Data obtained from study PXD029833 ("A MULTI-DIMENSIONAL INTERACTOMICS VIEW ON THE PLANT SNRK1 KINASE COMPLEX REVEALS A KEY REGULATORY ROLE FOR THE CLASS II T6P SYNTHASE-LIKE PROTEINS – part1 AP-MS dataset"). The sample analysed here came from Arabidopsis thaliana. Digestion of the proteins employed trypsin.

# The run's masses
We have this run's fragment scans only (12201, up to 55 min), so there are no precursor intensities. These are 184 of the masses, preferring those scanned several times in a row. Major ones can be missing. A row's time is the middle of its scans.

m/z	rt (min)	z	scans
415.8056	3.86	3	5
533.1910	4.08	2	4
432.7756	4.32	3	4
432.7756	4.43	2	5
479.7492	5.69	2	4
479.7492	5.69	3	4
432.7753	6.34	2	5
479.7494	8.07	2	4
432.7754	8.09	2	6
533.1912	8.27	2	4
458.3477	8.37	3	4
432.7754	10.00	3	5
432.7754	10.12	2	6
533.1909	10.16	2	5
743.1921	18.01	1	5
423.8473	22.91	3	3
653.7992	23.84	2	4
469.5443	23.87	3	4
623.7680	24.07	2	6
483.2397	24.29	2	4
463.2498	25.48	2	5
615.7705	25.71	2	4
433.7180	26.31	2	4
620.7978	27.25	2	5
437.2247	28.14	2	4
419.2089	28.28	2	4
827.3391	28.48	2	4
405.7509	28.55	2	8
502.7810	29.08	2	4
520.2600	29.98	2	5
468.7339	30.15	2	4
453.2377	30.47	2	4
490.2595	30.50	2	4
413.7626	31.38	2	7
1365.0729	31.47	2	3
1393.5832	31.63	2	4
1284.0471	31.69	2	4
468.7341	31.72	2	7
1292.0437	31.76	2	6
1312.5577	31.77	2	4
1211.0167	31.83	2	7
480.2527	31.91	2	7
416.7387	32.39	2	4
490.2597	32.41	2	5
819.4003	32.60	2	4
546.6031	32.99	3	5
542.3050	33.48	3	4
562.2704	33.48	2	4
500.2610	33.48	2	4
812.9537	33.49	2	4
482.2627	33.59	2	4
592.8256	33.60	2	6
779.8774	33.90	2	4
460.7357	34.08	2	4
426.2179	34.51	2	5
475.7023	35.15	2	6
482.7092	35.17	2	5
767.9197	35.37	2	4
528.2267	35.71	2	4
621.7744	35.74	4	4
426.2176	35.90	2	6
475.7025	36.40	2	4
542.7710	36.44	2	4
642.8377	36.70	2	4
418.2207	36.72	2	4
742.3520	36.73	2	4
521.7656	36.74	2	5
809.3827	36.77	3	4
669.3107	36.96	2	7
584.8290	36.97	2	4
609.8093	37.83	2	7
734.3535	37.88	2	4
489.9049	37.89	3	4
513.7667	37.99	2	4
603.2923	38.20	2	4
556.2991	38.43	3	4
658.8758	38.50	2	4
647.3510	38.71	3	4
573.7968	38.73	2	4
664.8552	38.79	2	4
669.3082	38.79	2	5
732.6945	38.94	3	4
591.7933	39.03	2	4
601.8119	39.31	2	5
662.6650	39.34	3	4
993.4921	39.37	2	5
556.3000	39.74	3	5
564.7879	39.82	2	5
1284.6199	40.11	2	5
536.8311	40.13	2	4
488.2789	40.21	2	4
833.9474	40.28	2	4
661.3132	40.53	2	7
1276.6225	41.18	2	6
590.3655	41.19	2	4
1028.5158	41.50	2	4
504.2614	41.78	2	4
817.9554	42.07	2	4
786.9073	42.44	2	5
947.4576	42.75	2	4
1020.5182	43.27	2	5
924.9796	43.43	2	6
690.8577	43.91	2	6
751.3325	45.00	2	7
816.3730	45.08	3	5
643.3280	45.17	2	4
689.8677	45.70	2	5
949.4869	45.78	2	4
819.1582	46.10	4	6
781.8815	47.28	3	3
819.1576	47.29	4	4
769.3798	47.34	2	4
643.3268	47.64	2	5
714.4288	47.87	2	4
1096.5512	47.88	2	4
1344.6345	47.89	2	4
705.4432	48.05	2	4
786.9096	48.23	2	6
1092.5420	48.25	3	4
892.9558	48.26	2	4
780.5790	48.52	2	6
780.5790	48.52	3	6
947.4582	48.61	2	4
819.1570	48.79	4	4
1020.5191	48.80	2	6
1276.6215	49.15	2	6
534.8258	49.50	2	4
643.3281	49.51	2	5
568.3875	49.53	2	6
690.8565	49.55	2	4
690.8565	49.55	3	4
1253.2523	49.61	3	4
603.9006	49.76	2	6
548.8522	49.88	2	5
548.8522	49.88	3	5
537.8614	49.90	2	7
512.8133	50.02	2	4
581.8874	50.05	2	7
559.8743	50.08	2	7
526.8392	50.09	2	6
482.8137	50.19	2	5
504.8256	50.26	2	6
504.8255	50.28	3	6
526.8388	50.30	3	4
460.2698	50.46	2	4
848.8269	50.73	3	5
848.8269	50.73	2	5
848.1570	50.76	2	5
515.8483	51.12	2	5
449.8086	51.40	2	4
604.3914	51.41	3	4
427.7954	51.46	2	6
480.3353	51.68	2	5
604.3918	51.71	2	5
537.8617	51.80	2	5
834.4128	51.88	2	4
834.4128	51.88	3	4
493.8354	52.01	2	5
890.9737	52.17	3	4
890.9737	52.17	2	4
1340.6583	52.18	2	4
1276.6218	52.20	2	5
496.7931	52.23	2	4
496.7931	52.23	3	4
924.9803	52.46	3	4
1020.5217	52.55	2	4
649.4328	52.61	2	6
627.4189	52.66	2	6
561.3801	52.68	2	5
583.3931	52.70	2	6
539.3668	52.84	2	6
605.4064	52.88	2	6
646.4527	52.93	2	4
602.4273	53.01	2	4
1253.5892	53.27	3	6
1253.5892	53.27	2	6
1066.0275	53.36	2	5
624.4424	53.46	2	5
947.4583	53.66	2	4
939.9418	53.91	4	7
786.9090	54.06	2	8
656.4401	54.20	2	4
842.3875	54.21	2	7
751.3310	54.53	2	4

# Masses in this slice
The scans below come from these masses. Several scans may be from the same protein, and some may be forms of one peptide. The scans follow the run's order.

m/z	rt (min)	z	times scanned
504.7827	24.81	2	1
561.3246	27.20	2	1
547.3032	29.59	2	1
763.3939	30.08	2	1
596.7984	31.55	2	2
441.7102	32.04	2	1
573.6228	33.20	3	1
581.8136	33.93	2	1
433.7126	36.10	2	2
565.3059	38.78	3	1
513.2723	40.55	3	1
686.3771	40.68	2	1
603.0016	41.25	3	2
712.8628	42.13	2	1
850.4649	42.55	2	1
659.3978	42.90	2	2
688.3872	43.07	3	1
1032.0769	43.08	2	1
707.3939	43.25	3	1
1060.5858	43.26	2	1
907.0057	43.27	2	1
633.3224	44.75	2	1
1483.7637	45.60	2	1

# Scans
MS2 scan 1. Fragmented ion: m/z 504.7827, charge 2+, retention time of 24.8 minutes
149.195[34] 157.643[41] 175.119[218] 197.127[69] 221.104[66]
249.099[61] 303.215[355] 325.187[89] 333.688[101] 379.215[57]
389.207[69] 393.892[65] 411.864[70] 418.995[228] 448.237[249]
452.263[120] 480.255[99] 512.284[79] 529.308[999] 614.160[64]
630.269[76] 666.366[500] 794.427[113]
Marked peaks: 175.119: y1 +R, 303.215: y2 +K, 529.308: y4 +PE, 666.366: y5 +H, 333.688: y5 2+, 794.427: y6 +Q, 448.237: y7 2+ +T, 480.255: b4, 512.284: y4-NH3, 389.207: y6-NH3 2+, 197.127: b2-H2O, 325.187: b3-H2O, 452.263: a4
Possible identities:
* LTQHPEKR - 0.99
From: Alpha,alpha-trehalose-phosphate synthase [UDP-forming] 5 (TPS5, O23617)

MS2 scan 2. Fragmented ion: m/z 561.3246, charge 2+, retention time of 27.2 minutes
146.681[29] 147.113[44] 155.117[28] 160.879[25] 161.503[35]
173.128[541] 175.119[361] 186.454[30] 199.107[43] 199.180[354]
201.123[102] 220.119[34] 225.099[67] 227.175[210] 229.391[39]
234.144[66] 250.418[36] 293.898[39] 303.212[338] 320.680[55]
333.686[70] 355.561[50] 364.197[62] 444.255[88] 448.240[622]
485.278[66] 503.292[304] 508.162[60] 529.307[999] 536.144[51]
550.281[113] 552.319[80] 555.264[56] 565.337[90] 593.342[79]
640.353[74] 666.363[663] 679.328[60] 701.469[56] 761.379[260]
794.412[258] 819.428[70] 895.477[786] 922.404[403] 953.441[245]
Against scan 1, the neutral mass is about 113.08 Da heavier. Shared peaks include scan 1's y1, y2, y4, y5, y5 2+ and y7 2+. Shifted by that mass: that scan's b4 to 593.342 (b5 here).
Marked peaks: 175.119: y1 +R, 303.212: y2 +K, 529.307: y4 +PE, 666.363: y5 +H, 333.686: y5 2+, 895.477: y7 +TQ, 448.240: y7 2+, 227.175: b2 +LL, 593.342: b5 +TQH, 819.428: b7 +PE, 199.180: a2, 552.319: parent-H2O 2+
Possible identities:
* LLTQHPEKR - 0.99
From: Alpha,alpha-trehalose-phosphate synthase [UDP-forming] 5 (TPS5, O23617)

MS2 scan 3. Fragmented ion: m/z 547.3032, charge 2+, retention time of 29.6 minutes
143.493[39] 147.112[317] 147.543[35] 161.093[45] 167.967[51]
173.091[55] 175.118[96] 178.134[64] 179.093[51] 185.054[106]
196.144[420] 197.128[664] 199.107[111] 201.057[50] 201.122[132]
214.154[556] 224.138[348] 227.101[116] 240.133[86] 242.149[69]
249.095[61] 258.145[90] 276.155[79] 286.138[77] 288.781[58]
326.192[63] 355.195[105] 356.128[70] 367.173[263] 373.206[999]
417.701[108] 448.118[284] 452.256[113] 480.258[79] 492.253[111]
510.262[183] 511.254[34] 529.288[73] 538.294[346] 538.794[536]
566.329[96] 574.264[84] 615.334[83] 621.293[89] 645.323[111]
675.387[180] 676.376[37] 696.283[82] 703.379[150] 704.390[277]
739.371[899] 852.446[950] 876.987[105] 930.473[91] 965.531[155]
Marked peaks: 147.112: y1 +K, 276.155: y2 +E, 373.206: y3 +P, 510.262: y4 +H, 739.371: y6 +TQ, 852.446: y7 +L, 965.531: y8 +L, 242.149: b2 +QL, 258.145: y2-H2O, 355.195: y3-H2O, 492.253: y4-H2O, 621.293: y5-NH3, 224.138: b2-H2O, 566.329: b5-H2O, 703.379: b6-H2O, 930.473: b8-NH3, 214.154: a2, 538.294: parent-H2O 2+, 538.794: parent-NH3 2+, 199.107: int PE-CO, 227.101: int PE, 367.173: int TQH
Possible identities:
* QLLTQHPEK - 0.99
From: Alpha,alpha-trehalose-phosphate synthase [UDP-forming] 5 (TPS5, O23617)

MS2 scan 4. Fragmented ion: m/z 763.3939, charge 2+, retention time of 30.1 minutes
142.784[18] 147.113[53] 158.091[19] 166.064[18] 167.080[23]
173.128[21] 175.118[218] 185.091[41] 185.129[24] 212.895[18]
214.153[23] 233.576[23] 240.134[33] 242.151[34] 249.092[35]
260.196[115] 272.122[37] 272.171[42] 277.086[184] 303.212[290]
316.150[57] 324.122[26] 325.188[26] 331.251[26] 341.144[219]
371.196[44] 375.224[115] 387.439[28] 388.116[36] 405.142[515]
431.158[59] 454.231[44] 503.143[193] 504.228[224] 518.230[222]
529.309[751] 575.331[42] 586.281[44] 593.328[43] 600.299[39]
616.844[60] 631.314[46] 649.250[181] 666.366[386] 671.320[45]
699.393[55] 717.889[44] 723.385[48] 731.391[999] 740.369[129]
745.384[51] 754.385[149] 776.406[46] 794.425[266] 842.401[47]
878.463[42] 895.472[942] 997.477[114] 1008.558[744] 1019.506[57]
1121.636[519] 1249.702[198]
Compared with scan 2, the neutral mass is about 404.14 Da heavier. The peaks in common include scan 2's y1, y2, y4, y5 and y7. Moved by the same mass: that scan's b2 to 631.314 (b5 here), b5 to 997.477 (b8 here).
Marked peaks: 175.118: y1 +R, 303.212: y2 +K, 529.309: y4 +PE, 666.366: y5 +H, 794.425: y6 +Q, 895.472: y7 +T, 1008.558: y8 +L, 1121.636: y9 +L, 1249.702: y10 +Q, 277.086: b2 +M[Oxidation]E, 405.142: b3 +Q, 518.230: b4 +L, 631.314: b5 +L, 997.477: b8 +TQH, 158.091: y1-NH3, 776.406: y6-H2O, 616.844: y10-NH3 2+, 341.144: b3-CH4SO, 388.116: b3-NH3, 454.231: b4-CH4SO, 842.401: b7-H2O, 249.092: a2, 731.391: parent-CH4SO 2+, 754.385: parent-H2O 2+, 214.153: int QL-CO, 242.151: int QL
Possible identities:
* M[Oxidation]EQLLTQHPEKR - 0.99
From: Alpha,alpha-trehalose-phosphate synthase [UDP-forming] 5 (TPS5, O23617)

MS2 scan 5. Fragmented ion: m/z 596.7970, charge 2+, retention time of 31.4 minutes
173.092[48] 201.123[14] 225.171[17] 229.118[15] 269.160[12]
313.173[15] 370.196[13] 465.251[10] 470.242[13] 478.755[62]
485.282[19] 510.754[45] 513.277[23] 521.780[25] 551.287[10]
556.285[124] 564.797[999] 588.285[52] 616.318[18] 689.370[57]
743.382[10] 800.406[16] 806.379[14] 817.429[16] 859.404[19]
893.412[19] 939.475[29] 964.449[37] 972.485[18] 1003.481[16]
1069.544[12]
Marked peaks: 173.092: y2 +PG, 513.277: b4, 510.754: b8 2+, 616.318: y6-CH4SO, 859.404: y8-CH4SO, 972.485: y9-CH4SO, 743.382: b6-CH4SO, 800.406: b7-CH4SO, 1003.481: b8-NH3, 485.282: a4, 564.797: parent-CH4SO 2+, 588.285: parent-NH3 2+
Possible identities:
* RINEM[Oxidation]FGRPG - 0.60
From: Alpha,alpha-trehalose-phosphate synthase [UDP-forming] 5 (TPS5, O23617), if the peptide is right

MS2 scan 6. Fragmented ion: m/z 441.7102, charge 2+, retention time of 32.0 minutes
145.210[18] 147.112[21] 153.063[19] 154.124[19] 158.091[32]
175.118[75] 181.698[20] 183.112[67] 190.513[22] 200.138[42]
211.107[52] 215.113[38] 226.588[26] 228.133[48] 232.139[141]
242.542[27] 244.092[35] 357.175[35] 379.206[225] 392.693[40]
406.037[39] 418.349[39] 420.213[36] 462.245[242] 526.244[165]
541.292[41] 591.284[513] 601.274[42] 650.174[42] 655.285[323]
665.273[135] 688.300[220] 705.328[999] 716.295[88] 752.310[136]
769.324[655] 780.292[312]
Marked peaks: 175.118: y1 +R, 232.139: y2 +G, 379.206: y3 +F, 526.244: y4 +M[Oxidation], 655.285: y5 +E, 769.324: y6 +N, 228.133: b2 +IN, 357.175: b3 +E, 158.091: y1-NH3, 215.113: y2-NH3, 462.245: y4-CH4SO, 591.284: y5-CH4SO, 705.328: y6-CH4SO, 211.107: b2-NH3, 200.138: a2
Possible identities:
* INEM[Oxidation]FGR - 0.99
From: Alpha,alpha-trehalose-phosphate synthase [UDP-forming] 5 (TPS5, O23617)

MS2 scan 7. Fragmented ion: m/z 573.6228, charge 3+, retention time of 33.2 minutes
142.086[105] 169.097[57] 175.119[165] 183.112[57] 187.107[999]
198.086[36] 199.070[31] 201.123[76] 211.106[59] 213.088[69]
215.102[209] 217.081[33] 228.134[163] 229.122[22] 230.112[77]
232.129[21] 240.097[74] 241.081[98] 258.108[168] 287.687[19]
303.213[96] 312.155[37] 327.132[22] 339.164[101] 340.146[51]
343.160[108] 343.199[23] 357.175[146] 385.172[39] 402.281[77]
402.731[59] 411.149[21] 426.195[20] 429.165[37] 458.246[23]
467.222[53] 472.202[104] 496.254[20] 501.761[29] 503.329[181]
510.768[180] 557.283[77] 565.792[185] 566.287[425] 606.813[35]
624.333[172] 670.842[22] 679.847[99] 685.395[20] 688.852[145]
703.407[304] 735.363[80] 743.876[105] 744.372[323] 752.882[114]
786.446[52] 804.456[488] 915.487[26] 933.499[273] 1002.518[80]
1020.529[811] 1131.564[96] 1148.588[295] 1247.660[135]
Marked peaks: 175.119: y1 +R, 303.213: y2 +K, 402.281: y3 +V, 503.329: y4 +T, 287.687: y5 2+ +A, 703.407: y6 +E, 804.456: y7 +T, 402.731: y7 2+, 933.499: y8 +E, 1020.529: y9 +S, 510.768: y9 2+, 1148.588: y10 +Q, 1247.660: y11 +V, 624.333: y11 2+, 688.852: y12 2+ +E, 752.882: y13 2+ +Q, 215.102: b2 +DV, 343.160: b3 +Q, 472.202: b4 +E, 685.395: y6-H2O, 343.199: y6-H2O 2+, 786.446: y7-H2O, 915.487: y8-H2O, 458.246: y8-H2O 2+, 1002.518: y9-H2O, 501.761: y9-H2O 2+, 1131.564: y10-NH3, 565.792: y10-H2O 2+, 566.287: y10-NH3 2+, 679.847: y12-H2O 2+, 743.876: y13-H2O 2+, 744.372: y13-NH3 2+, 187.107: a2, 183.112: int TV-H2O, 199.070: int SE-H2O, 201.123: int TV, 217.081: int SE, 228.134: int VQ, 230.112: int QE-CO, 240.097: int QE-H2O, 258.108: int QE, 339.164: int VQE-H2O, 357.175: int VQE
Possible identities:
* DVQEVQSETEATVKR - 0.99
From: Alpha,alpha-trehalose-phosphate synthase [UDP-forming] 5 (TPS5, O23617)

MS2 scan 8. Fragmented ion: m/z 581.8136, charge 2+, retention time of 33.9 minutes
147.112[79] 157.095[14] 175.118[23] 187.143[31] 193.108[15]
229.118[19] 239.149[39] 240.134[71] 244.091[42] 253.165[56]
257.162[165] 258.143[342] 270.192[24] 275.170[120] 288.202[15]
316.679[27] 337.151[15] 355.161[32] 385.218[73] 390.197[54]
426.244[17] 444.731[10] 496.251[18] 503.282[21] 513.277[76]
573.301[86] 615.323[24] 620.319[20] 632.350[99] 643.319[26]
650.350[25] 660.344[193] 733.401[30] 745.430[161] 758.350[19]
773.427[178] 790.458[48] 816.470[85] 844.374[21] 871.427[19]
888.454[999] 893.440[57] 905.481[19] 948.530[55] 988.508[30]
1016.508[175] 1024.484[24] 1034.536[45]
Marked peaks: 147.112: y1 +K, 275.170: y2 +Q, 390.197: y3 +D, 503.282: y4 +L, 650.350: y5 +F, 893.440: y7 +DQ, 270.192: b2 +LR, 385.218: b3 +D, 513.277: b4 +Q, 660.344: b5 +F, 773.427: b6 +L, 888.454: b7 +D, 444.731: b7 2+, 1016.508: b8 +Q, 257.162: y2-H2O, 258.143: y2-NH3, 253.165: b2-NH3, 496.251: b4-NH3, 643.319: b5-NH3, 871.427: b7-NH3, 632.350: a5, 745.430: a6, 573.301: parent-NH3 2+, 229.118: int LD, 244.091: int DQ
Possible identities:
* LRDQFLDQK - 0.99
From: Alpha,alpha-trehalose-phosphate synthase [UDP-forming] 5 (TPS5, O23617)

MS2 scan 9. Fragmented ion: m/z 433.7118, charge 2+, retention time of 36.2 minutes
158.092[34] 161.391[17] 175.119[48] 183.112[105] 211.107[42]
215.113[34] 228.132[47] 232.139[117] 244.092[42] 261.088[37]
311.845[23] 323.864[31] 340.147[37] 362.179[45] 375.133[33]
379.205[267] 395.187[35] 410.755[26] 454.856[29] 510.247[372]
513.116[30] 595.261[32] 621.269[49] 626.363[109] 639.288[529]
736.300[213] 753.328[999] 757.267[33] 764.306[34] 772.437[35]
Compared with scan 6, this peptide measures about 16.00 Da lighter. Shared peaks include that scan's b2, y1, y2 and y3. Moved by the same mass: that scan's y4 to 510.247, y5 to 639.288, y6 to 753.328.
Marked peaks: 175.119: y1 +R, 232.139: y2 +G, 379.205: y3 +F, 510.247: y4 +M, 639.288: y5 +E, 753.328: y6 +N, 228.132: b2 +IN, 158.092: y1-NH3, 215.113: y2-NH3, 362.179: y3-NH3, 736.300: y6-NH3, 211.107: b2-NH3, 340.147: b3-NH3, 244.092: int NE, 261.088: int EM, 375.133: int NEM
Possible identities:
* INEMFGR - 0.99
From: Alpha,alpha-trehalose-phosphate synthase [UDP-forming] 5 (TPS5, O23617)

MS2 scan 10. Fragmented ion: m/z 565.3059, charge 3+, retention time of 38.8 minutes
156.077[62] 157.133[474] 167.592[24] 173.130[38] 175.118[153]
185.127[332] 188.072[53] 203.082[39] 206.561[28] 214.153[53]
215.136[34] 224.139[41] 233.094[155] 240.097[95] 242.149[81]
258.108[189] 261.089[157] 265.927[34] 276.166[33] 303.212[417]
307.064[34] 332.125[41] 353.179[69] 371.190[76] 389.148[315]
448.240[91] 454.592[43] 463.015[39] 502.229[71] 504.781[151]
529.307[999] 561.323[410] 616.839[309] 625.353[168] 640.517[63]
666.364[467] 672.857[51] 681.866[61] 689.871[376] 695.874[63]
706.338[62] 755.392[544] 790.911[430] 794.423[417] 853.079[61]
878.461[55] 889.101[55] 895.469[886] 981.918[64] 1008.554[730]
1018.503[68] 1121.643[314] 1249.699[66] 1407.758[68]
Against scan 2, this peptide measures about 572.26 Da heavier. Recurring here: that scan's y1, y2, y4, y5, y7 and y7 2+.
Marked peaks: 175.118: y1 +R, 303.212: y2 +K, 529.307: y4 +PE, 666.364: y5 +H, 794.423: y6 +Q, 895.469: y7 +T, 448.240: y7 2+, 1008.554: y8 +L, 504.781: y8 2+, 1121.643: y9 +L, 561.323: y9 2+, 1249.699: y10 +Q, 625.353: y10 2+, 689.871: y11 2+ +E, 755.392: y12 2+ +M, 790.911: y13 2+ +A, 185.127: b2 +LA, 616.839: y10-NH3 2+, 157.133: a2, 203.082: int AM, 214.153: int QL-CO, 215.136: int LT, 233.094: int ME-CO, 240.097: int EQ-H2O, 242.149: int QL, 258.108: int EQ, 261.089: int ME, 332.125: int AME, 353.179: int EQL-H2O, 371.190: int EQL, 389.148: int MEQ, 502.229: int MEQL
Possible identities:
* LAMEQLLTQHPEKR - 0.99
From: Alpha,alpha-trehalose-phosphate synthase [UDP-forming] 5 (TPS5, O23617)

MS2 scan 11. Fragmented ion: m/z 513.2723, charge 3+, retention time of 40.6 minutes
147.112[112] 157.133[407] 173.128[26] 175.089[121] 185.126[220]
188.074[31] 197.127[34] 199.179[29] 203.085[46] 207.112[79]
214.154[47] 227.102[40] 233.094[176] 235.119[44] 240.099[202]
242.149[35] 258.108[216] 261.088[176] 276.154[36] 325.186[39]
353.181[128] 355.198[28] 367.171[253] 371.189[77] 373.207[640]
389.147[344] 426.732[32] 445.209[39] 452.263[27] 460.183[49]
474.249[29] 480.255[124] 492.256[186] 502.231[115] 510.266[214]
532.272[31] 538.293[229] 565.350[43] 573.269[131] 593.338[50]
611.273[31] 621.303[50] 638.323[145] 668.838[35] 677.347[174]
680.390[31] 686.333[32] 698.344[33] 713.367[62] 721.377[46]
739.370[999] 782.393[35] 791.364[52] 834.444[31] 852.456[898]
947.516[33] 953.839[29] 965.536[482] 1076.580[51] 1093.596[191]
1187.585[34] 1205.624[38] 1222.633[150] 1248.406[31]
Against scan 10, this peptide measures about 156.10 Da lighter. Shared peaks include scan 10's b2. Moved by the same mass: that scan's y2 to 147.112 (y1 here), y4 to 373.207 (y3 here), y5 to 510.266 (y4 here), y6 to 638.323 (y5 here), y7 to 739.370 (y6 here).
Marked peaks: 147.112: y1 +K, 276.154: y2 +E, 373.207: y3 +P, 510.266: y4 +H, 638.323: y5 +Q, 739.370: y6 +T, 852.456: y7 +L, 426.732: y7 2+, 965.536: y8 +L, 1093.596: y9 +Q, 1222.633: y10 +E, 677.347: y11 2+ +M, 185.126: b2 +LA, 445.209: b4 +ME, 573.269: b5 +Q, 355.198: y3-H2O, 492.256: y4-H2O, 621.303: y5-NH3, 834.444: y7-H2O, 947.516: y8-H2O, 1076.580: y9-NH3, 538.293: y9-H2O 2+, 1205.624: y10-NH3, 668.838: y11-NH3 2+, 157.133: a2, 175.089: int AM-CO, 203.085: int AM, 214.154: int QL-CO, 227.102: int PE, 233.094: int ME-CO, 235.119: int HP, 240.099: int EQ-H2O, 242.149: int QL, 258.108: int EQ, 261.088: int ME, 353.181: int EQL-H2O, 367.171: int TQH, 371.189: int EQL, 389.147: int MEQ, 460.183: int AMEQ, 480.255: int LTQH, 502.231: int MEQL
Possible identities:
* LAMEQLLTQHPEK - 0.99
From: Alpha,alpha-trehalose-phosphate synthase [UDP-forming] 5 (TPS5, O23617)

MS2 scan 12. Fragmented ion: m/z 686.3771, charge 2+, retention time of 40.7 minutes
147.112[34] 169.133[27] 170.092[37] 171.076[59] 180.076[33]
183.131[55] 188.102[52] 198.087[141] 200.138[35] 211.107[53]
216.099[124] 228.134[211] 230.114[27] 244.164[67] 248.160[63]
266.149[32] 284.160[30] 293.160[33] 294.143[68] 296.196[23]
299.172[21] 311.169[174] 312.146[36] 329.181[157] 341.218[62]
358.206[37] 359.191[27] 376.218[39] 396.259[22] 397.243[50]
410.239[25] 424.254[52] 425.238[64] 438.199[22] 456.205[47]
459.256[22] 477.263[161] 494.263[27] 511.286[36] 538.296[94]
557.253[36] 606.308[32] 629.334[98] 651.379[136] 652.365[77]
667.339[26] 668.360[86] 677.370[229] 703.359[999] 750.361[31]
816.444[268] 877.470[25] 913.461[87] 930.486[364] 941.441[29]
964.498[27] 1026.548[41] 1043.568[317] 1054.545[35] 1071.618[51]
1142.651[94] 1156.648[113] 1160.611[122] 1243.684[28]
Marked peaks: 147.112: y1 +K, 248.160: y2 +T, 376.218: y3 +Q, 477.263: y4 +T, 606.308: y5 +E, 703.359: y6 +P, 816.444: y7 +L, 930.486: y8 +N, 1043.568: y9 +L, 1156.648: y10 +I, 1243.684: y11 +S, 216.099: b2 +QS, 329.181: b3 +I, 358.206: y3-H2O, 359.191: y3-NH3, 459.256: y4-H2O, 913.461: y8-NH3, 1026.548: y9-NH3, 198.087: b2-H2O, 311.169: b3-H2O, 424.254: b4-H2O, 425.238: b4-NH3, 538.296: b5-H2O, 651.379: b6-H2O, 652.365: b6-NH3, 877.470: b8-H2O, 188.102: a2, 677.370: parent-H2O 2+, 200.138: int LN-CO, 228.134: int LN, 230.114: int TQ, 341.218: int ILN, 456.205: int PETQ, 557.253: int PETQT
Possible identities:
* QSILNLPETQTK - 0.99
From: Alpha,alpha-trehalose-phosphate synthase [UDP-forming] 5 (TPS5, O23617)

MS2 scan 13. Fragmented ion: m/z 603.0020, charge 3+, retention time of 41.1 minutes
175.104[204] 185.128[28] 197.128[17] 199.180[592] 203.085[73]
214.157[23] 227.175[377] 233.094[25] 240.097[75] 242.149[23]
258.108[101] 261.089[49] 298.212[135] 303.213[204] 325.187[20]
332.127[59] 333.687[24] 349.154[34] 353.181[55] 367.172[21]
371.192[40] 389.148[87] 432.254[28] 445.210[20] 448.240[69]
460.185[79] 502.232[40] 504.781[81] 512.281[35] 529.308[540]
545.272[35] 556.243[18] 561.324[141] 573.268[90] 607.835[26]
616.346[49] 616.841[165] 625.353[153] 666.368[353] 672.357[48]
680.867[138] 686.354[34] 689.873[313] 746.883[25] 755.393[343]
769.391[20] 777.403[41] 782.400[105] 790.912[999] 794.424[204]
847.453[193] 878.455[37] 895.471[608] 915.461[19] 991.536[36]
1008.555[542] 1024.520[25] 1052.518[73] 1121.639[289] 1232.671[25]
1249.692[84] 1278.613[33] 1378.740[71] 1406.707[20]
Against scan 10, the neutral mass is about 113.09 Da heavier. Shared peaks include scan 10's y8 2+, y9, y9 2+, y10, y10 2+, y11 2+, y12 2+ and y13 2+. Moved by the same mass: scan 10's b2 to 298.212 (b3 here).
Marked peaks: 303.213: y2 +KR, 432.254: y3 +E, 529.308: y4 +P, 666.368: y5 +H, 333.687: y5 2+, 794.424: y6 +Q, 895.471: y7 +T, 448.240: y7 2+, 1008.555: y8 +L, 504.781: y8 2+, 1121.639: y9 +L, 561.324: y9 2+, 1249.692: y10 +Q, 625.353: y10 2+, 1378.740: y11 +E, 689.873: y11 2+, 755.393: y12 2+ +M, 790.912: y13 2+ +A, 847.453: y14 2+ +L, 227.175: b2 +LL, 298.212: b3 +A, 686.354: b6 +MEQ, 512.281: y4-NH3, 777.403: y6-NH3, 991.536: y8-NH3, 1232.671: y10-NH3, 616.346: y10-H2O 2+, 616.841: y10-NH3 2+, 680.867: y11-H2O 2+, 746.883: y12-NH3 2+, 199.180: a2, 185.128: int LA, 203.085: int AM, 214.157: int QL-CO, 233.094: int ME-CO, 240.097: int EQ-H2O, 242.149: int QL, 258.108: int EQ, 261.089: int ME, 332.127: int AME, 353.181: int EQL-H2O, 367.172: int TQH, 371.192: int EQL, 389.148: int MEQ, 445.210: int LAME, 460.185: int AMEQ, 502.232: int MEQL
Possible identities:
* LLAMEQLLTQHPEKR - 0.99
From: Alpha,alpha-trehalose-phosphate synthase [UDP-forming] 5 (TPS5, O23617)

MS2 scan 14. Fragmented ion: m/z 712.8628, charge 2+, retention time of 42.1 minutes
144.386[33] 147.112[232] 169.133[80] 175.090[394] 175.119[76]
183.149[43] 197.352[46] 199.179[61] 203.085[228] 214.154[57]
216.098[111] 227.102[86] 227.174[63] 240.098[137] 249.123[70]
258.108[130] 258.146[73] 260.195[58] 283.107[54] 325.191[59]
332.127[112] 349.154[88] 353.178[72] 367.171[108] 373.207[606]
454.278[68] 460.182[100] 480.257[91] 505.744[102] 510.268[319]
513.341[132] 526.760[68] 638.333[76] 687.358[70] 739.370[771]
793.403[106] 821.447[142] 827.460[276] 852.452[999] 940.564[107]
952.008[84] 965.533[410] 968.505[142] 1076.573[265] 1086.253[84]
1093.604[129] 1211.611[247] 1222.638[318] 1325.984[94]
Compared with scan 11, this peptide measures about 113.08 Da lighter. Shared peaks include that scan's y3, y4, y5, y6, y7, y8, y9 and y10. Moved by the same mass: that scan's b4 to 332.127 (b3 here), b5 to 460.182 (b4 here).
Marked peaks: 147.112: y1 +K, 373.207: y3 +PE, 510.268: y4 +H, 638.333: y5 +Q, 739.370: y6 +T, 852.452: y7 +L, 965.533: y8 +L, 1093.604: y9 +Q, 1222.638: y10 +E, 203.085: b2 +AM, 332.127: b3 +E, 460.182: b4 +Q, 526.760: b9 2+, 258.146: y2-H2O, 1076.573: y9-NH3, 175.090: a2, 199.179: int LL-CO, 227.102: int PE, 227.174: int LL, 240.098: int EQ-H2O, 258.108: int EQ, 367.171: int TQH, 480.257: int LTQH
Possible identities:
* AMEQLLTQHPEK - 0.99
From: Alpha,alpha-trehalose-phosphate synthase [UDP-forming] 5 (TPS5, O23617)

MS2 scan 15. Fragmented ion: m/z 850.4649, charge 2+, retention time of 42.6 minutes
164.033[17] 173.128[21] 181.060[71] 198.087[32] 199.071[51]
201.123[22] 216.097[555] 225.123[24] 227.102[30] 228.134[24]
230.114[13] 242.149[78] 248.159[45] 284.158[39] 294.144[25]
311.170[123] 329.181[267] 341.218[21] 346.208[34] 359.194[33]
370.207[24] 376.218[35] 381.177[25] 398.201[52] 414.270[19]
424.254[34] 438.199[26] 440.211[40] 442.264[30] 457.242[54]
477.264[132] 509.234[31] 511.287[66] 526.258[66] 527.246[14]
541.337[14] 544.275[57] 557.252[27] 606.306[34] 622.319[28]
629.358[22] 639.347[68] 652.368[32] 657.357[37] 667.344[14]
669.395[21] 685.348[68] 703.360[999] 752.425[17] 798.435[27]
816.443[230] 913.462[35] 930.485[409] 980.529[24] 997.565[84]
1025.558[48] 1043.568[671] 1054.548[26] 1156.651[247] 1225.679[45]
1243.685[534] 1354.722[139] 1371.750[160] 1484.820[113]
Relative to scan 12, the neutral mass is about 328.18 Da heavier. Shared peaks include scan 12's y4, y5, y6, y7, y8, y9, y10 and y11. Shifted by that mass: that scan's b2 to 544.275 (b5 here), b3 to 657.357 (b6 here).
Marked peaks: 248.159: y2 +TK, 376.218: y3 +Q, 477.264: y4 +T, 606.306: y5 +E, 703.360: y6 +P, 816.443: y7 +L, 930.485: y8 +N, 1043.568: y9 +L, 1156.651: y10 +I, 1243.685: y11 +S, 1371.750: y12 +Q, 1484.820: y13 +L, 216.097: b2 +SQ, 329.181: b3 +L, 457.242: b4 +Q, 544.275: b5 +S, 657.357: b6 +I, 997.565: b9 +LNL, 359.194: y3-NH3, 685.348: y6-H2O, 798.435: y7-H2O, 913.462: y8-NH3, 1025.558: y9-H2O, 1225.679: y11-H2O, 1354.722: y12-NH3, 198.087: b2-H2O, 199.071: b2-NH3, 311.170: b3-H2O, 440.211: b4-NH3, 526.258: b5-H2O, 527.246: b5-NH3, 639.347: b6-H2O, 752.425: b7-H2O, 980.529: b9-NH3, 629.358: a6, 173.128: int SI-CO, 201.123: int SI, 227.102: int PE, 228.134: int LN, 230.114: int TQ, 242.149: int QL, 341.218: int ILN, 370.207: int QLQ, 442.264: int LQSI, 557.252: int PETQT
Possible identities:
* SQLQSILNLPETQTK - 0.99
From: Alpha,alpha-trehalose-phosphate synthase [UDP-forming] 5 (TPS5, O23617)

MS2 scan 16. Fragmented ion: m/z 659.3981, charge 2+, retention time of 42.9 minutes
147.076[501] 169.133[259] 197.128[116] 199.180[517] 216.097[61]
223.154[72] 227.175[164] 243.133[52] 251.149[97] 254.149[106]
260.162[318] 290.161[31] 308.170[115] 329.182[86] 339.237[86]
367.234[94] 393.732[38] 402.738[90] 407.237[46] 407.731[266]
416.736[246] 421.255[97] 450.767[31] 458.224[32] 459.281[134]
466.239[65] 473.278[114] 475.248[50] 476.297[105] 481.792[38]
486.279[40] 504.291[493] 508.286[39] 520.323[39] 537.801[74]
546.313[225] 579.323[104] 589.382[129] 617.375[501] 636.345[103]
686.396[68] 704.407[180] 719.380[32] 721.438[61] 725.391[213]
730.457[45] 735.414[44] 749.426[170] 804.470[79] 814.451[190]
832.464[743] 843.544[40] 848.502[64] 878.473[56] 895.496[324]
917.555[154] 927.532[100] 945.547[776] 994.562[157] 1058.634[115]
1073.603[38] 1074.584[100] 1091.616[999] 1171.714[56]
Marked peaks: 147.076: y1 +Q, 260.162: y2 +L, 475.248: y4 +SQ, 725.391: y6 +HI, 895.496: y8 +GI, 994.562: y9 +V, 1091.616: y10 +P, 546.313: y10 2+, 227.175: b2 +IL, 730.457: b7, 843.544: b8 +I, 1058.634: b10 +SQ, 1171.714: b11 +L, 243.133: y2-NH3, 458.224: y4-NH3, 878.473: y8-NH3, 1073.603: y10-H2O, 1074.584: y10-NH3, 537.801: y10-NH3 2+, 199.180: a2, 254.149: int PVG, 308.170: int GIH, 329.182: int ISQ, 367.234: int LPVG, 407.237: int VGIH, 421.255: int GIHI, 466.239: int HISQ, 504.291: int PVGIH, 617.375: int PVGIHI
Possible identities:
* ILPVGIHISQLQ - 0.99
From: Alpha,alpha-trehalose-phosphate synthase [UDP-forming] 5 (TPS5, O23617)

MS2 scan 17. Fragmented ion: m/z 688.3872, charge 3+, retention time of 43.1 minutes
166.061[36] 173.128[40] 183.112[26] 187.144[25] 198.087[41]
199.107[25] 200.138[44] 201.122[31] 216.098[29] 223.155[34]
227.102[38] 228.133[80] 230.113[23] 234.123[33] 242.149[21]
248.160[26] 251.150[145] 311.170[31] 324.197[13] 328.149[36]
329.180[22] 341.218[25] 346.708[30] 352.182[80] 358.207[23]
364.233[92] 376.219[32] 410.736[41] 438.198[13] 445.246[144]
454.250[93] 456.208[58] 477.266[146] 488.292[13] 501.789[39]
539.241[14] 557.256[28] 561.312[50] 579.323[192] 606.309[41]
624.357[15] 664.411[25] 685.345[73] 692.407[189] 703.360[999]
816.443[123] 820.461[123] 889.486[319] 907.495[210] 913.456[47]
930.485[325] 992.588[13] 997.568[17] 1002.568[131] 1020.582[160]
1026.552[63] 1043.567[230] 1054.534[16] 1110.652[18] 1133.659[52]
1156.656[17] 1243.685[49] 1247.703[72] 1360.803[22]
Relative to scan 15, this peptide measures about 363.22 Da heavier. Shared peaks include scan 15's y4, y5, y6, y7, y8, y9, y10 and y11. Moved by the same mass: scan 15's b2 to 579.323 (b5 here), b3 to 692.407 (b6 here), b4 to 820.461 (b7 here), b5 to 907.495 (b8 here), b6 to 1020.582 (b9 here).
Marked peaks: 248.160: y2 +TK, 376.219: y3 +Q, 477.266: y4 +T, 606.309: y5 +E, 703.360: y6 +P, 352.182: y6 2+, 816.443: y7 +L, 930.485: y8 +N, 1043.567: y9 +L, 1156.656: y10 +I, 1243.685: y11 +S, 251.150: b2 +IH, 364.233: b3 +I, 579.323: b5 +SQ, 692.407: b6 +L, 346.708: b6 2+, 820.461: b7 +Q, 410.736: b7 2+, 907.495: b8 +S, 454.250: b8 2+, 1020.582: b9 +I, 1133.659: b10 +L, 1247.703: b11 +N, 624.357: b11 2+, 1360.803: b12 +L, 358.207: y3-H2O, 685.345: y6-H2O, 913.456: y8-NH3, 1026.552: y9-NH3, 561.312: b5-H2O, 889.486: b8-H2O, 445.246: b8-H2O 2+, 1002.568: b9-H2O, 501.789: b9-H2O 2+, 223.155: a2, 664.411: a6, 992.588: a9, 173.128: int IS-CO, 183.112: int IS-H2O, 198.087: int SQ-H2O, 199.107: int PE-CO, 200.138: int LN-CO, 201.122: int IS, 216.098: int SQ, 227.102: int PE, 228.133: int LN, 230.113: int TQ, 242.149: int QL, 311.170: int ISQ-H2O, 328.149: int PET, 329.180: int ISQ, 341.218: int ILN, 456.208: int PETQ, 557.256: int PETQT
Possible identities:
* IHISQLQSILNLPETQTK - 0.99
From: Alpha,alpha-trehalose-phosphate synthase [UDP-forming] 5 (TPS5, O23617)

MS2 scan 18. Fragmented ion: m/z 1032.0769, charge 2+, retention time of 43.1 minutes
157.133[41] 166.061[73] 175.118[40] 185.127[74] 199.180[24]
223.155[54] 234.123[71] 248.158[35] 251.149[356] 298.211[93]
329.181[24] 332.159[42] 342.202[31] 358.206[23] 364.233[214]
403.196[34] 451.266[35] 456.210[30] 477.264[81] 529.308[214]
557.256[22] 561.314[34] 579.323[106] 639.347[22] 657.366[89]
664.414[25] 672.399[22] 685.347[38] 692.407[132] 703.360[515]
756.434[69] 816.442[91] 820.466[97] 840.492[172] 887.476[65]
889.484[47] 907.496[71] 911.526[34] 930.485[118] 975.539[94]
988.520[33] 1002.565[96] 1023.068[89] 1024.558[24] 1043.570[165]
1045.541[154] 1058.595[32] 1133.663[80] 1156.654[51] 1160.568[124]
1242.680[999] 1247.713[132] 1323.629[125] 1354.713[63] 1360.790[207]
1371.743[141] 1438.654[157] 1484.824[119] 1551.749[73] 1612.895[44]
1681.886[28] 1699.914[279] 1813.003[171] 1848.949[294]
Same neutral mass as scan 17, in a different charge state and at about the same time. Recurring here: that scan's b12, y2, y4, y6, y7, y8, y9 and y10.
Marked peaks: 248.158: y2 +TK, 477.264: y4 +TQ, 703.360: y6 +PE, 816.442: y7 +L, 930.485: y8 +N, 1043.570: y9 +L, 1156.654: y10 +I, 1371.743: y12 +QS, 1484.824: y13 +L, 1612.895: y14 +Q, 1699.914: y15 +S, 1813.003: y16 +I, 975.539: y17 2+ +H, 251.149: b2 +IH, 364.233: b3 +I, 451.266: b4 +S, 579.323: b5 +Q, 692.407: b6 +L, 820.466: b7 +Q, 907.496: b8 +S, 1133.663: b10 +IL, 1247.713: b11 +N, 1360.790: b12 +L, 358.206: y3-H2O, 685.347: y6-H2O, 1354.713: y12-NH3, 561.314: b5-H2O, 889.484: b8-H2O, 1002.565: b9-H2O, 223.155: a2, 664.414: a6, 1023.068: parent-H2O 2+, 329.181: int ISQ, 456.210: int PETQ, 557.256: int PETQT
Possible identities:
* IHISQLQSILNLPETQTK - 0.99
From: Alpha,alpha-trehalose-phosphate synthase [UDP-forming] 5 (TPS5, O23617)

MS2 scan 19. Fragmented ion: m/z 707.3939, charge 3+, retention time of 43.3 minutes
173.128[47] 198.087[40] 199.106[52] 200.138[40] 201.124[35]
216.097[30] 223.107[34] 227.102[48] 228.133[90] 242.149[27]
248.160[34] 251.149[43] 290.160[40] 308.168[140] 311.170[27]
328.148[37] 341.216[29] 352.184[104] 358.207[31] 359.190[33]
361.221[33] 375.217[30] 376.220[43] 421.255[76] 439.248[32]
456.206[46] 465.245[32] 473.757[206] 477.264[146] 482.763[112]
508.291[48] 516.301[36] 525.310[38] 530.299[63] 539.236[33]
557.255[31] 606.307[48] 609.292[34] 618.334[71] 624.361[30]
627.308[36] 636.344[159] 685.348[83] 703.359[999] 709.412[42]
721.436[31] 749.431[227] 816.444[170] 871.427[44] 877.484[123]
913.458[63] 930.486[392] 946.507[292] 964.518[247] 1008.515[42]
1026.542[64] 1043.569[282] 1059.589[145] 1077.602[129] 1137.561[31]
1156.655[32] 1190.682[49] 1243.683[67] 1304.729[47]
Compared with scan 17, the neutral mass is about 57.02 Da heavier. The peaks in common include scan 17's y5, y6, y6 2+, y7, y8, y9, y10 and y11. Moved by the same mass, divided by the ion's charge: that scan's b2 to 308.168 (b3 here), b3 to 421.255 (b4 here), b5 to 636.344 (b6 here), b6 to 749.431 (b7 here), b6 2+ to 375.217 (b7 2+ here).
Marked peaks: 248.160: y2 +TK, 376.220: y3 +Q, 477.264: y4 +T, 606.307: y5 +E, 703.359: y6 +P, 352.184: y6 2+, 816.444: y7 +L, 930.486: y8 +N, 1043.569: y9 +L, 1156.655: y10 +I, 1243.683: y11 +S, 308.168: b3 +GIH, 421.255: b4 +I, 508.291: b5 +S, 636.344: b6 +Q, 749.431: b7 +L, 375.217: b7 2+, 877.484: b8 +Q, 439.248: b8 2+, 964.518: b9 +S, 482.763: b9 2+, 1077.602: b10 +I, 1190.682: b11 +L, 1304.729: b12 +N, 709.412: b13 2+ +L, 358.207: y3-H2O, 359.190: y3-NH3, 685.348: y6-H2O, 913.458: y8-NH3, 1026.542: y9-NH3, 290.160: b3-H2O, 618.334: b6-H2O, 946.507: b9-H2O, 473.757: b9-H2O 2+, 1059.589: b10-H2O, 530.299: b10-H2O 2+, 721.436: a7, 173.128: int IS-CO, 198.087: int SQ-H2O, 199.106: int PE-CO, 200.138: int LN-CO, 201.124: int IS, 216.097: int SQ, 227.102: int PE, 228.133: int LN, 242.149: int QL, 251.149: int IH, 328.148: int PET, 341.216: int ILN, 456.206: int PETQ, 557.255: int PETQT
Possible identities:
* GIHISQLQSILNLPETQTK - 0.99
From: Alpha,alpha-trehalose-phosphate synthase [UDP-forming] 5 (TPS5, O23617)

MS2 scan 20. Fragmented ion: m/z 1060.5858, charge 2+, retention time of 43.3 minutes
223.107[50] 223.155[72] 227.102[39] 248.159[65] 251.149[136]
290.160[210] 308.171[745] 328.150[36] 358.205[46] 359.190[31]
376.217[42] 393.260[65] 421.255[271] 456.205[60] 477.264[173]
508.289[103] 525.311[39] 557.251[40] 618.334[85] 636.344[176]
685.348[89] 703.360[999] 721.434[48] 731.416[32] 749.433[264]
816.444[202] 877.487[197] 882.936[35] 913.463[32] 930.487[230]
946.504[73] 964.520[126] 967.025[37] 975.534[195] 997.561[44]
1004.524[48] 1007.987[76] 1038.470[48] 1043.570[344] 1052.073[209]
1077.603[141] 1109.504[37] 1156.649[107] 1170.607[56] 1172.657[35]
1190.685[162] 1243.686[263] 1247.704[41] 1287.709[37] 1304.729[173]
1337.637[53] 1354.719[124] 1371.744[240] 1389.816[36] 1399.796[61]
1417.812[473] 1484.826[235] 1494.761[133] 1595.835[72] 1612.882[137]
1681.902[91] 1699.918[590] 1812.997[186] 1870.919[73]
Same neutral mass as scan 19, in a different charge state and at about the same time. Recurring here: that scan's y3, y4, y6, y7, y8, y9, y10 and y11.
Marked peaks: 248.159: y2 +TK, 376.217: y3 +Q, 477.264: y4 +T, 703.360: y6 +PE, 816.444: y7 +L, 930.487: y8 +N, 1043.570: y9 +L, 1156.649: y10 +I, 1243.686: y11 +S, 1371.744: y12 +Q, 1484.826: y13 +L, 1612.882: y14 +Q, 1699.918: y15 +S, 1812.997: y16 +I, 975.534: y17 2+ +H, 308.171: b3 +GIH, 421.255: b4 +I, 508.289: b5 +S, 636.344: b6 +Q, 749.433: b7 +L, 877.487: b8 +Q, 964.520: b9 +S, 1077.603: b10 +I, 1190.685: b11 +L, 1304.729: b12 +N, 1417.812: b13 +L, 358.205: y3-H2O, 359.190: y3-NH3, 685.348: y6-H2O, 913.463: y8-NH3, 1354.719: y12-NH3, 1681.902: y15-H2O, 967.025: y17-NH3 2+, 290.160: b3-H2O, 618.334: b6-H2O, 731.416: b7-H2O, 946.504: b9-H2O, 1287.709: b12-NH3, 1399.796: b13-H2O, 393.260: a4, 721.434: a7, 1389.816: a13, 1052.073: parent-NH3 2+, 223.155: int IH-CO, 227.102: int PE, 251.149: int IH, 328.150: int PET, 456.205: int PETQ, 557.251: int PETQT
Possible identities:
* GIHISQLQSILNLPETQTK - 0.99
From: Alpha,alpha-trehalose-phosphate synthase [UDP-forming] 5 (TPS5, O23617)

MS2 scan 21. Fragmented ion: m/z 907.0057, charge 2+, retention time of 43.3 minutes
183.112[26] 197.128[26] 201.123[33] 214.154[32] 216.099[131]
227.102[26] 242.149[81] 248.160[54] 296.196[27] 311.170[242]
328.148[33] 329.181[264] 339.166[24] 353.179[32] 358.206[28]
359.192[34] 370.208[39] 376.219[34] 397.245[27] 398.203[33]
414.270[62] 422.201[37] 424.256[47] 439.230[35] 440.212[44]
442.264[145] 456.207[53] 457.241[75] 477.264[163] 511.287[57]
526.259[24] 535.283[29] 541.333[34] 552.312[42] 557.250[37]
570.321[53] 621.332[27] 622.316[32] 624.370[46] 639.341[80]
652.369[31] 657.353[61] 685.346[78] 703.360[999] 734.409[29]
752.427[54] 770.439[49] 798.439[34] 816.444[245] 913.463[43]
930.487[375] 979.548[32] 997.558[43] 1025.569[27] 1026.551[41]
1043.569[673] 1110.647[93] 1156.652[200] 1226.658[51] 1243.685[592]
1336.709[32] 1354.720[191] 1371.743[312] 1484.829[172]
Against scan 15, the neutral mass is about 113.08 Da heavier. The peaks in common include that scan's y6, y7, y8, y9, y10, y11, y12 and y13. Moved by the same mass: that scan's b2 to 329.181 (b3 here), b3 to 442.264 (b4 here), b4 to 570.321 (b5 here), b5 to 657.353 (b6 here), b6 to 770.439 (b7 here).
Marked peaks: 248.160: y2 +TK, 376.219: y3 +Q, 477.264: y4 +T, 703.360: y6 +PE, 816.444: y7 +L, 930.487: y8 +N, 1043.569: y9 +L, 1156.652: y10 +I, 1243.685: y11 +S, 1371.743: y12 +Q, 1484.829: y13 +L, 201.123: b2 +IS, 329.181: b3 +Q, 442.264: b4 +L, 570.321: b5 +Q, 657.353: b6 +S, 770.439: b7 +I, 997.558: b9 +LN, 1110.647: b10 +L, 358.206: y3-H2O, 359.192: y3-NH3, 685.346: y6-H2O, 798.439: y7-H2O, 913.463: y8-NH3, 1026.551: y9-NH3, 1226.658: y11-NH3, 1354.720: y12-NH3, 734.409: y13-NH3 2+, 183.112: b2-H2O, 311.170: b3-H2O, 424.256: b4-H2O, 552.312: b5-H2O, 639.341: b6-H2O, 752.427: b7-H2O, 979.548: b9-H2O, 414.270: a4, 214.154: int QL-CO, 216.099: int SQ, 227.102: int PE, 242.149: int QL, 328.148: int PET, 370.208: int QLQ, 456.207: int PETQ, 457.241: int SQLQ
Possible identities:
* ISQLQSILNLPETQTK - 0.99
From: Alpha,alpha-trehalose-phosphate synthase [UDP-forming] 5 (TPS5, O23617)

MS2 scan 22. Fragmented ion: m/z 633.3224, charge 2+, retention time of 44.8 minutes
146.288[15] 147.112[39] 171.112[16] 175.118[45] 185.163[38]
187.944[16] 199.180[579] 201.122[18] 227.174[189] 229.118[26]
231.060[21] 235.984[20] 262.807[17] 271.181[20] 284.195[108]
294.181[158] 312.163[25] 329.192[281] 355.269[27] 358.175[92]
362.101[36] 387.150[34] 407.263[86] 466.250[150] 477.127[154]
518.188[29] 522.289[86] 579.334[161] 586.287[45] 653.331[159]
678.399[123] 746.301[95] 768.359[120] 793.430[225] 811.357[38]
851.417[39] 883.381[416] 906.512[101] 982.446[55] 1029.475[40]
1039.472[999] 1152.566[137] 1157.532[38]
Marked peaks: 147.112: y1 +K, 294.181: y2 +F, 407.263: y3 +I, 522.289: y4 +D, 653.331: y5 +M, 768.359: y6 +D, 883.381: y7 +D, 982.446: y8 +V, 1039.472: y9 +G, 1152.566: y10 +L, 227.174: b2 +LL, 284.195: b3 +G, 199.180: a2, 171.112: int LG, 201.122: int DI-CO, 229.118: int DI, 231.060: int DD, 362.101: int DDM, 387.150: int GVDD, 477.127: int DDMD
Possible identities:
* LLGVDDMDIFK - 0.45
* ILGVDDMDIFK - 0.45
From: Alpha,alpha-trehalose-phosphate synthase [UDP-forming] 5 (TPS5, O23617) (or a close relative)

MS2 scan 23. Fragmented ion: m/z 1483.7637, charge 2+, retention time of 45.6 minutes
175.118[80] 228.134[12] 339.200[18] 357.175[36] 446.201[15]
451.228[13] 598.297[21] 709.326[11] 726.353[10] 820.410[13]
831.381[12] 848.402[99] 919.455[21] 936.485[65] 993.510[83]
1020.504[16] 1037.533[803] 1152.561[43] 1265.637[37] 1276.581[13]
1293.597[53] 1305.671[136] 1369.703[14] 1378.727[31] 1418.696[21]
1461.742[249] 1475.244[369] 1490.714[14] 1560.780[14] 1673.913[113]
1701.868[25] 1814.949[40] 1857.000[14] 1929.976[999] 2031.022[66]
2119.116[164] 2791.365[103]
Against scan 6, the neutral mass is about 2084.11 Da heavier. The peaks in common include scan 6's b2, b3 and y1.
Marked peaks: 175.118: y1 +R, 451.228: y3 +FE, 598.297: y4 +F, 726.353: y5 +Q, 936.485: y7 +PL, 1037.533: y8 +T, 1152.561: y9 +D, 1265.637: y10 +I, 1378.727: y11 +L, 1673.913: y14 +PVV, 2119.116: y18, 1305.671: y22 2+, 228.134: b2 +IN, 357.175: b3 +E, 848.402: b7, 1293.597: b11, 1701.868: b15, 1814.949: b16 +I, 1929.976: b17 +D, 2031.022: b18 +T, 709.326: y5-NH3, 919.455: y7-NH3, 1020.504: y8-NH3, 1418.696: y24-NH3 2+, 831.381: b7-NH3, 1276.581: b11-NH3, 820.410: a7, 1475.244: parent-NH3 2+, 339.200: int PLQ, 446.201: int PGYQ
Possible identities:
* INEMFGRPGYQPVVLIDTPLQFFER - 0.99
From: Alpha,alpha-trehalose-phosphate synthase [UDP-forming] 5 (TPS5, O23617)

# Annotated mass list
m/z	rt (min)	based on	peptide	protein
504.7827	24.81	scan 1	LTQHPEKR	TPS5
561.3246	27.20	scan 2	LLTQHPEKR	TPS5
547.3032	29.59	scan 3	QLLTQHPEK	TPS5
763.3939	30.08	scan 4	M[Oxidation]EQLLTQHPEKR	TPS5
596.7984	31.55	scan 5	RINEM[Oxidation]FGRPG (uncertain)	TPS5, if the peptide is right
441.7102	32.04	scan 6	INEM[Oxidation]FGR	TPS5
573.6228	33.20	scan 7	DVQEVQSETEATVKR	TPS5
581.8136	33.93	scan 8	LRDQFLDQK	TPS5
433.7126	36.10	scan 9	INEMFGR	TPS5
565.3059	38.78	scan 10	LAMEQLLTQHPEKR	TPS5
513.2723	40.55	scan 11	LAMEQLLTQHPEK	TPS5
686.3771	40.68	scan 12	QSILNLPETQTK	TPS5
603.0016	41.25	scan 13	LLAMEQLLTQHPEKR	TPS5
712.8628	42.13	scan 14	AMEQLLTQHPEK	TPS5
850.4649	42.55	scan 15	SQLQSILNLPETQTK	TPS5
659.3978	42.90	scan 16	ILPVGIHISQLQ	TPS5
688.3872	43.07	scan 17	IHISQLQSILNLPETQTK	TPS5
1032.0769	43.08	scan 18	IHISQLQSILNLPETQTK	TPS5
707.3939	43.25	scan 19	GIHISQLQSILNLPETQTK	TPS5
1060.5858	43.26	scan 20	GIHISQLQSILNLPETQTK	TPS5
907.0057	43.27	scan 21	ISQLQSILNLPETQTK	TPS5
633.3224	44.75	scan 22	LLGVDDMDIFK (I or L uncertain)	TPS5 (or a close relative)
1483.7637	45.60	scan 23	INEMFGRPGYQPVVLIDTPLQFFER	TPS5

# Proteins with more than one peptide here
- Scans 1, 2, 3, 4, 6, 7, 8, 9, 10, 11, 12, 13, 14, 15, 16, 17, 18, 19, 20, 21, 22 and 23: 19 peptides of Alpha,alpha-trehalose-phosphate synthase [UDP-forming] 5 (TPS5, O23617). These scans cover residues 301-323, 327-335, 337-347, 353-367 and 385-424 of its 862 residues. 1 of the peptides could also come from a close relative. Scan 5 may belong here too.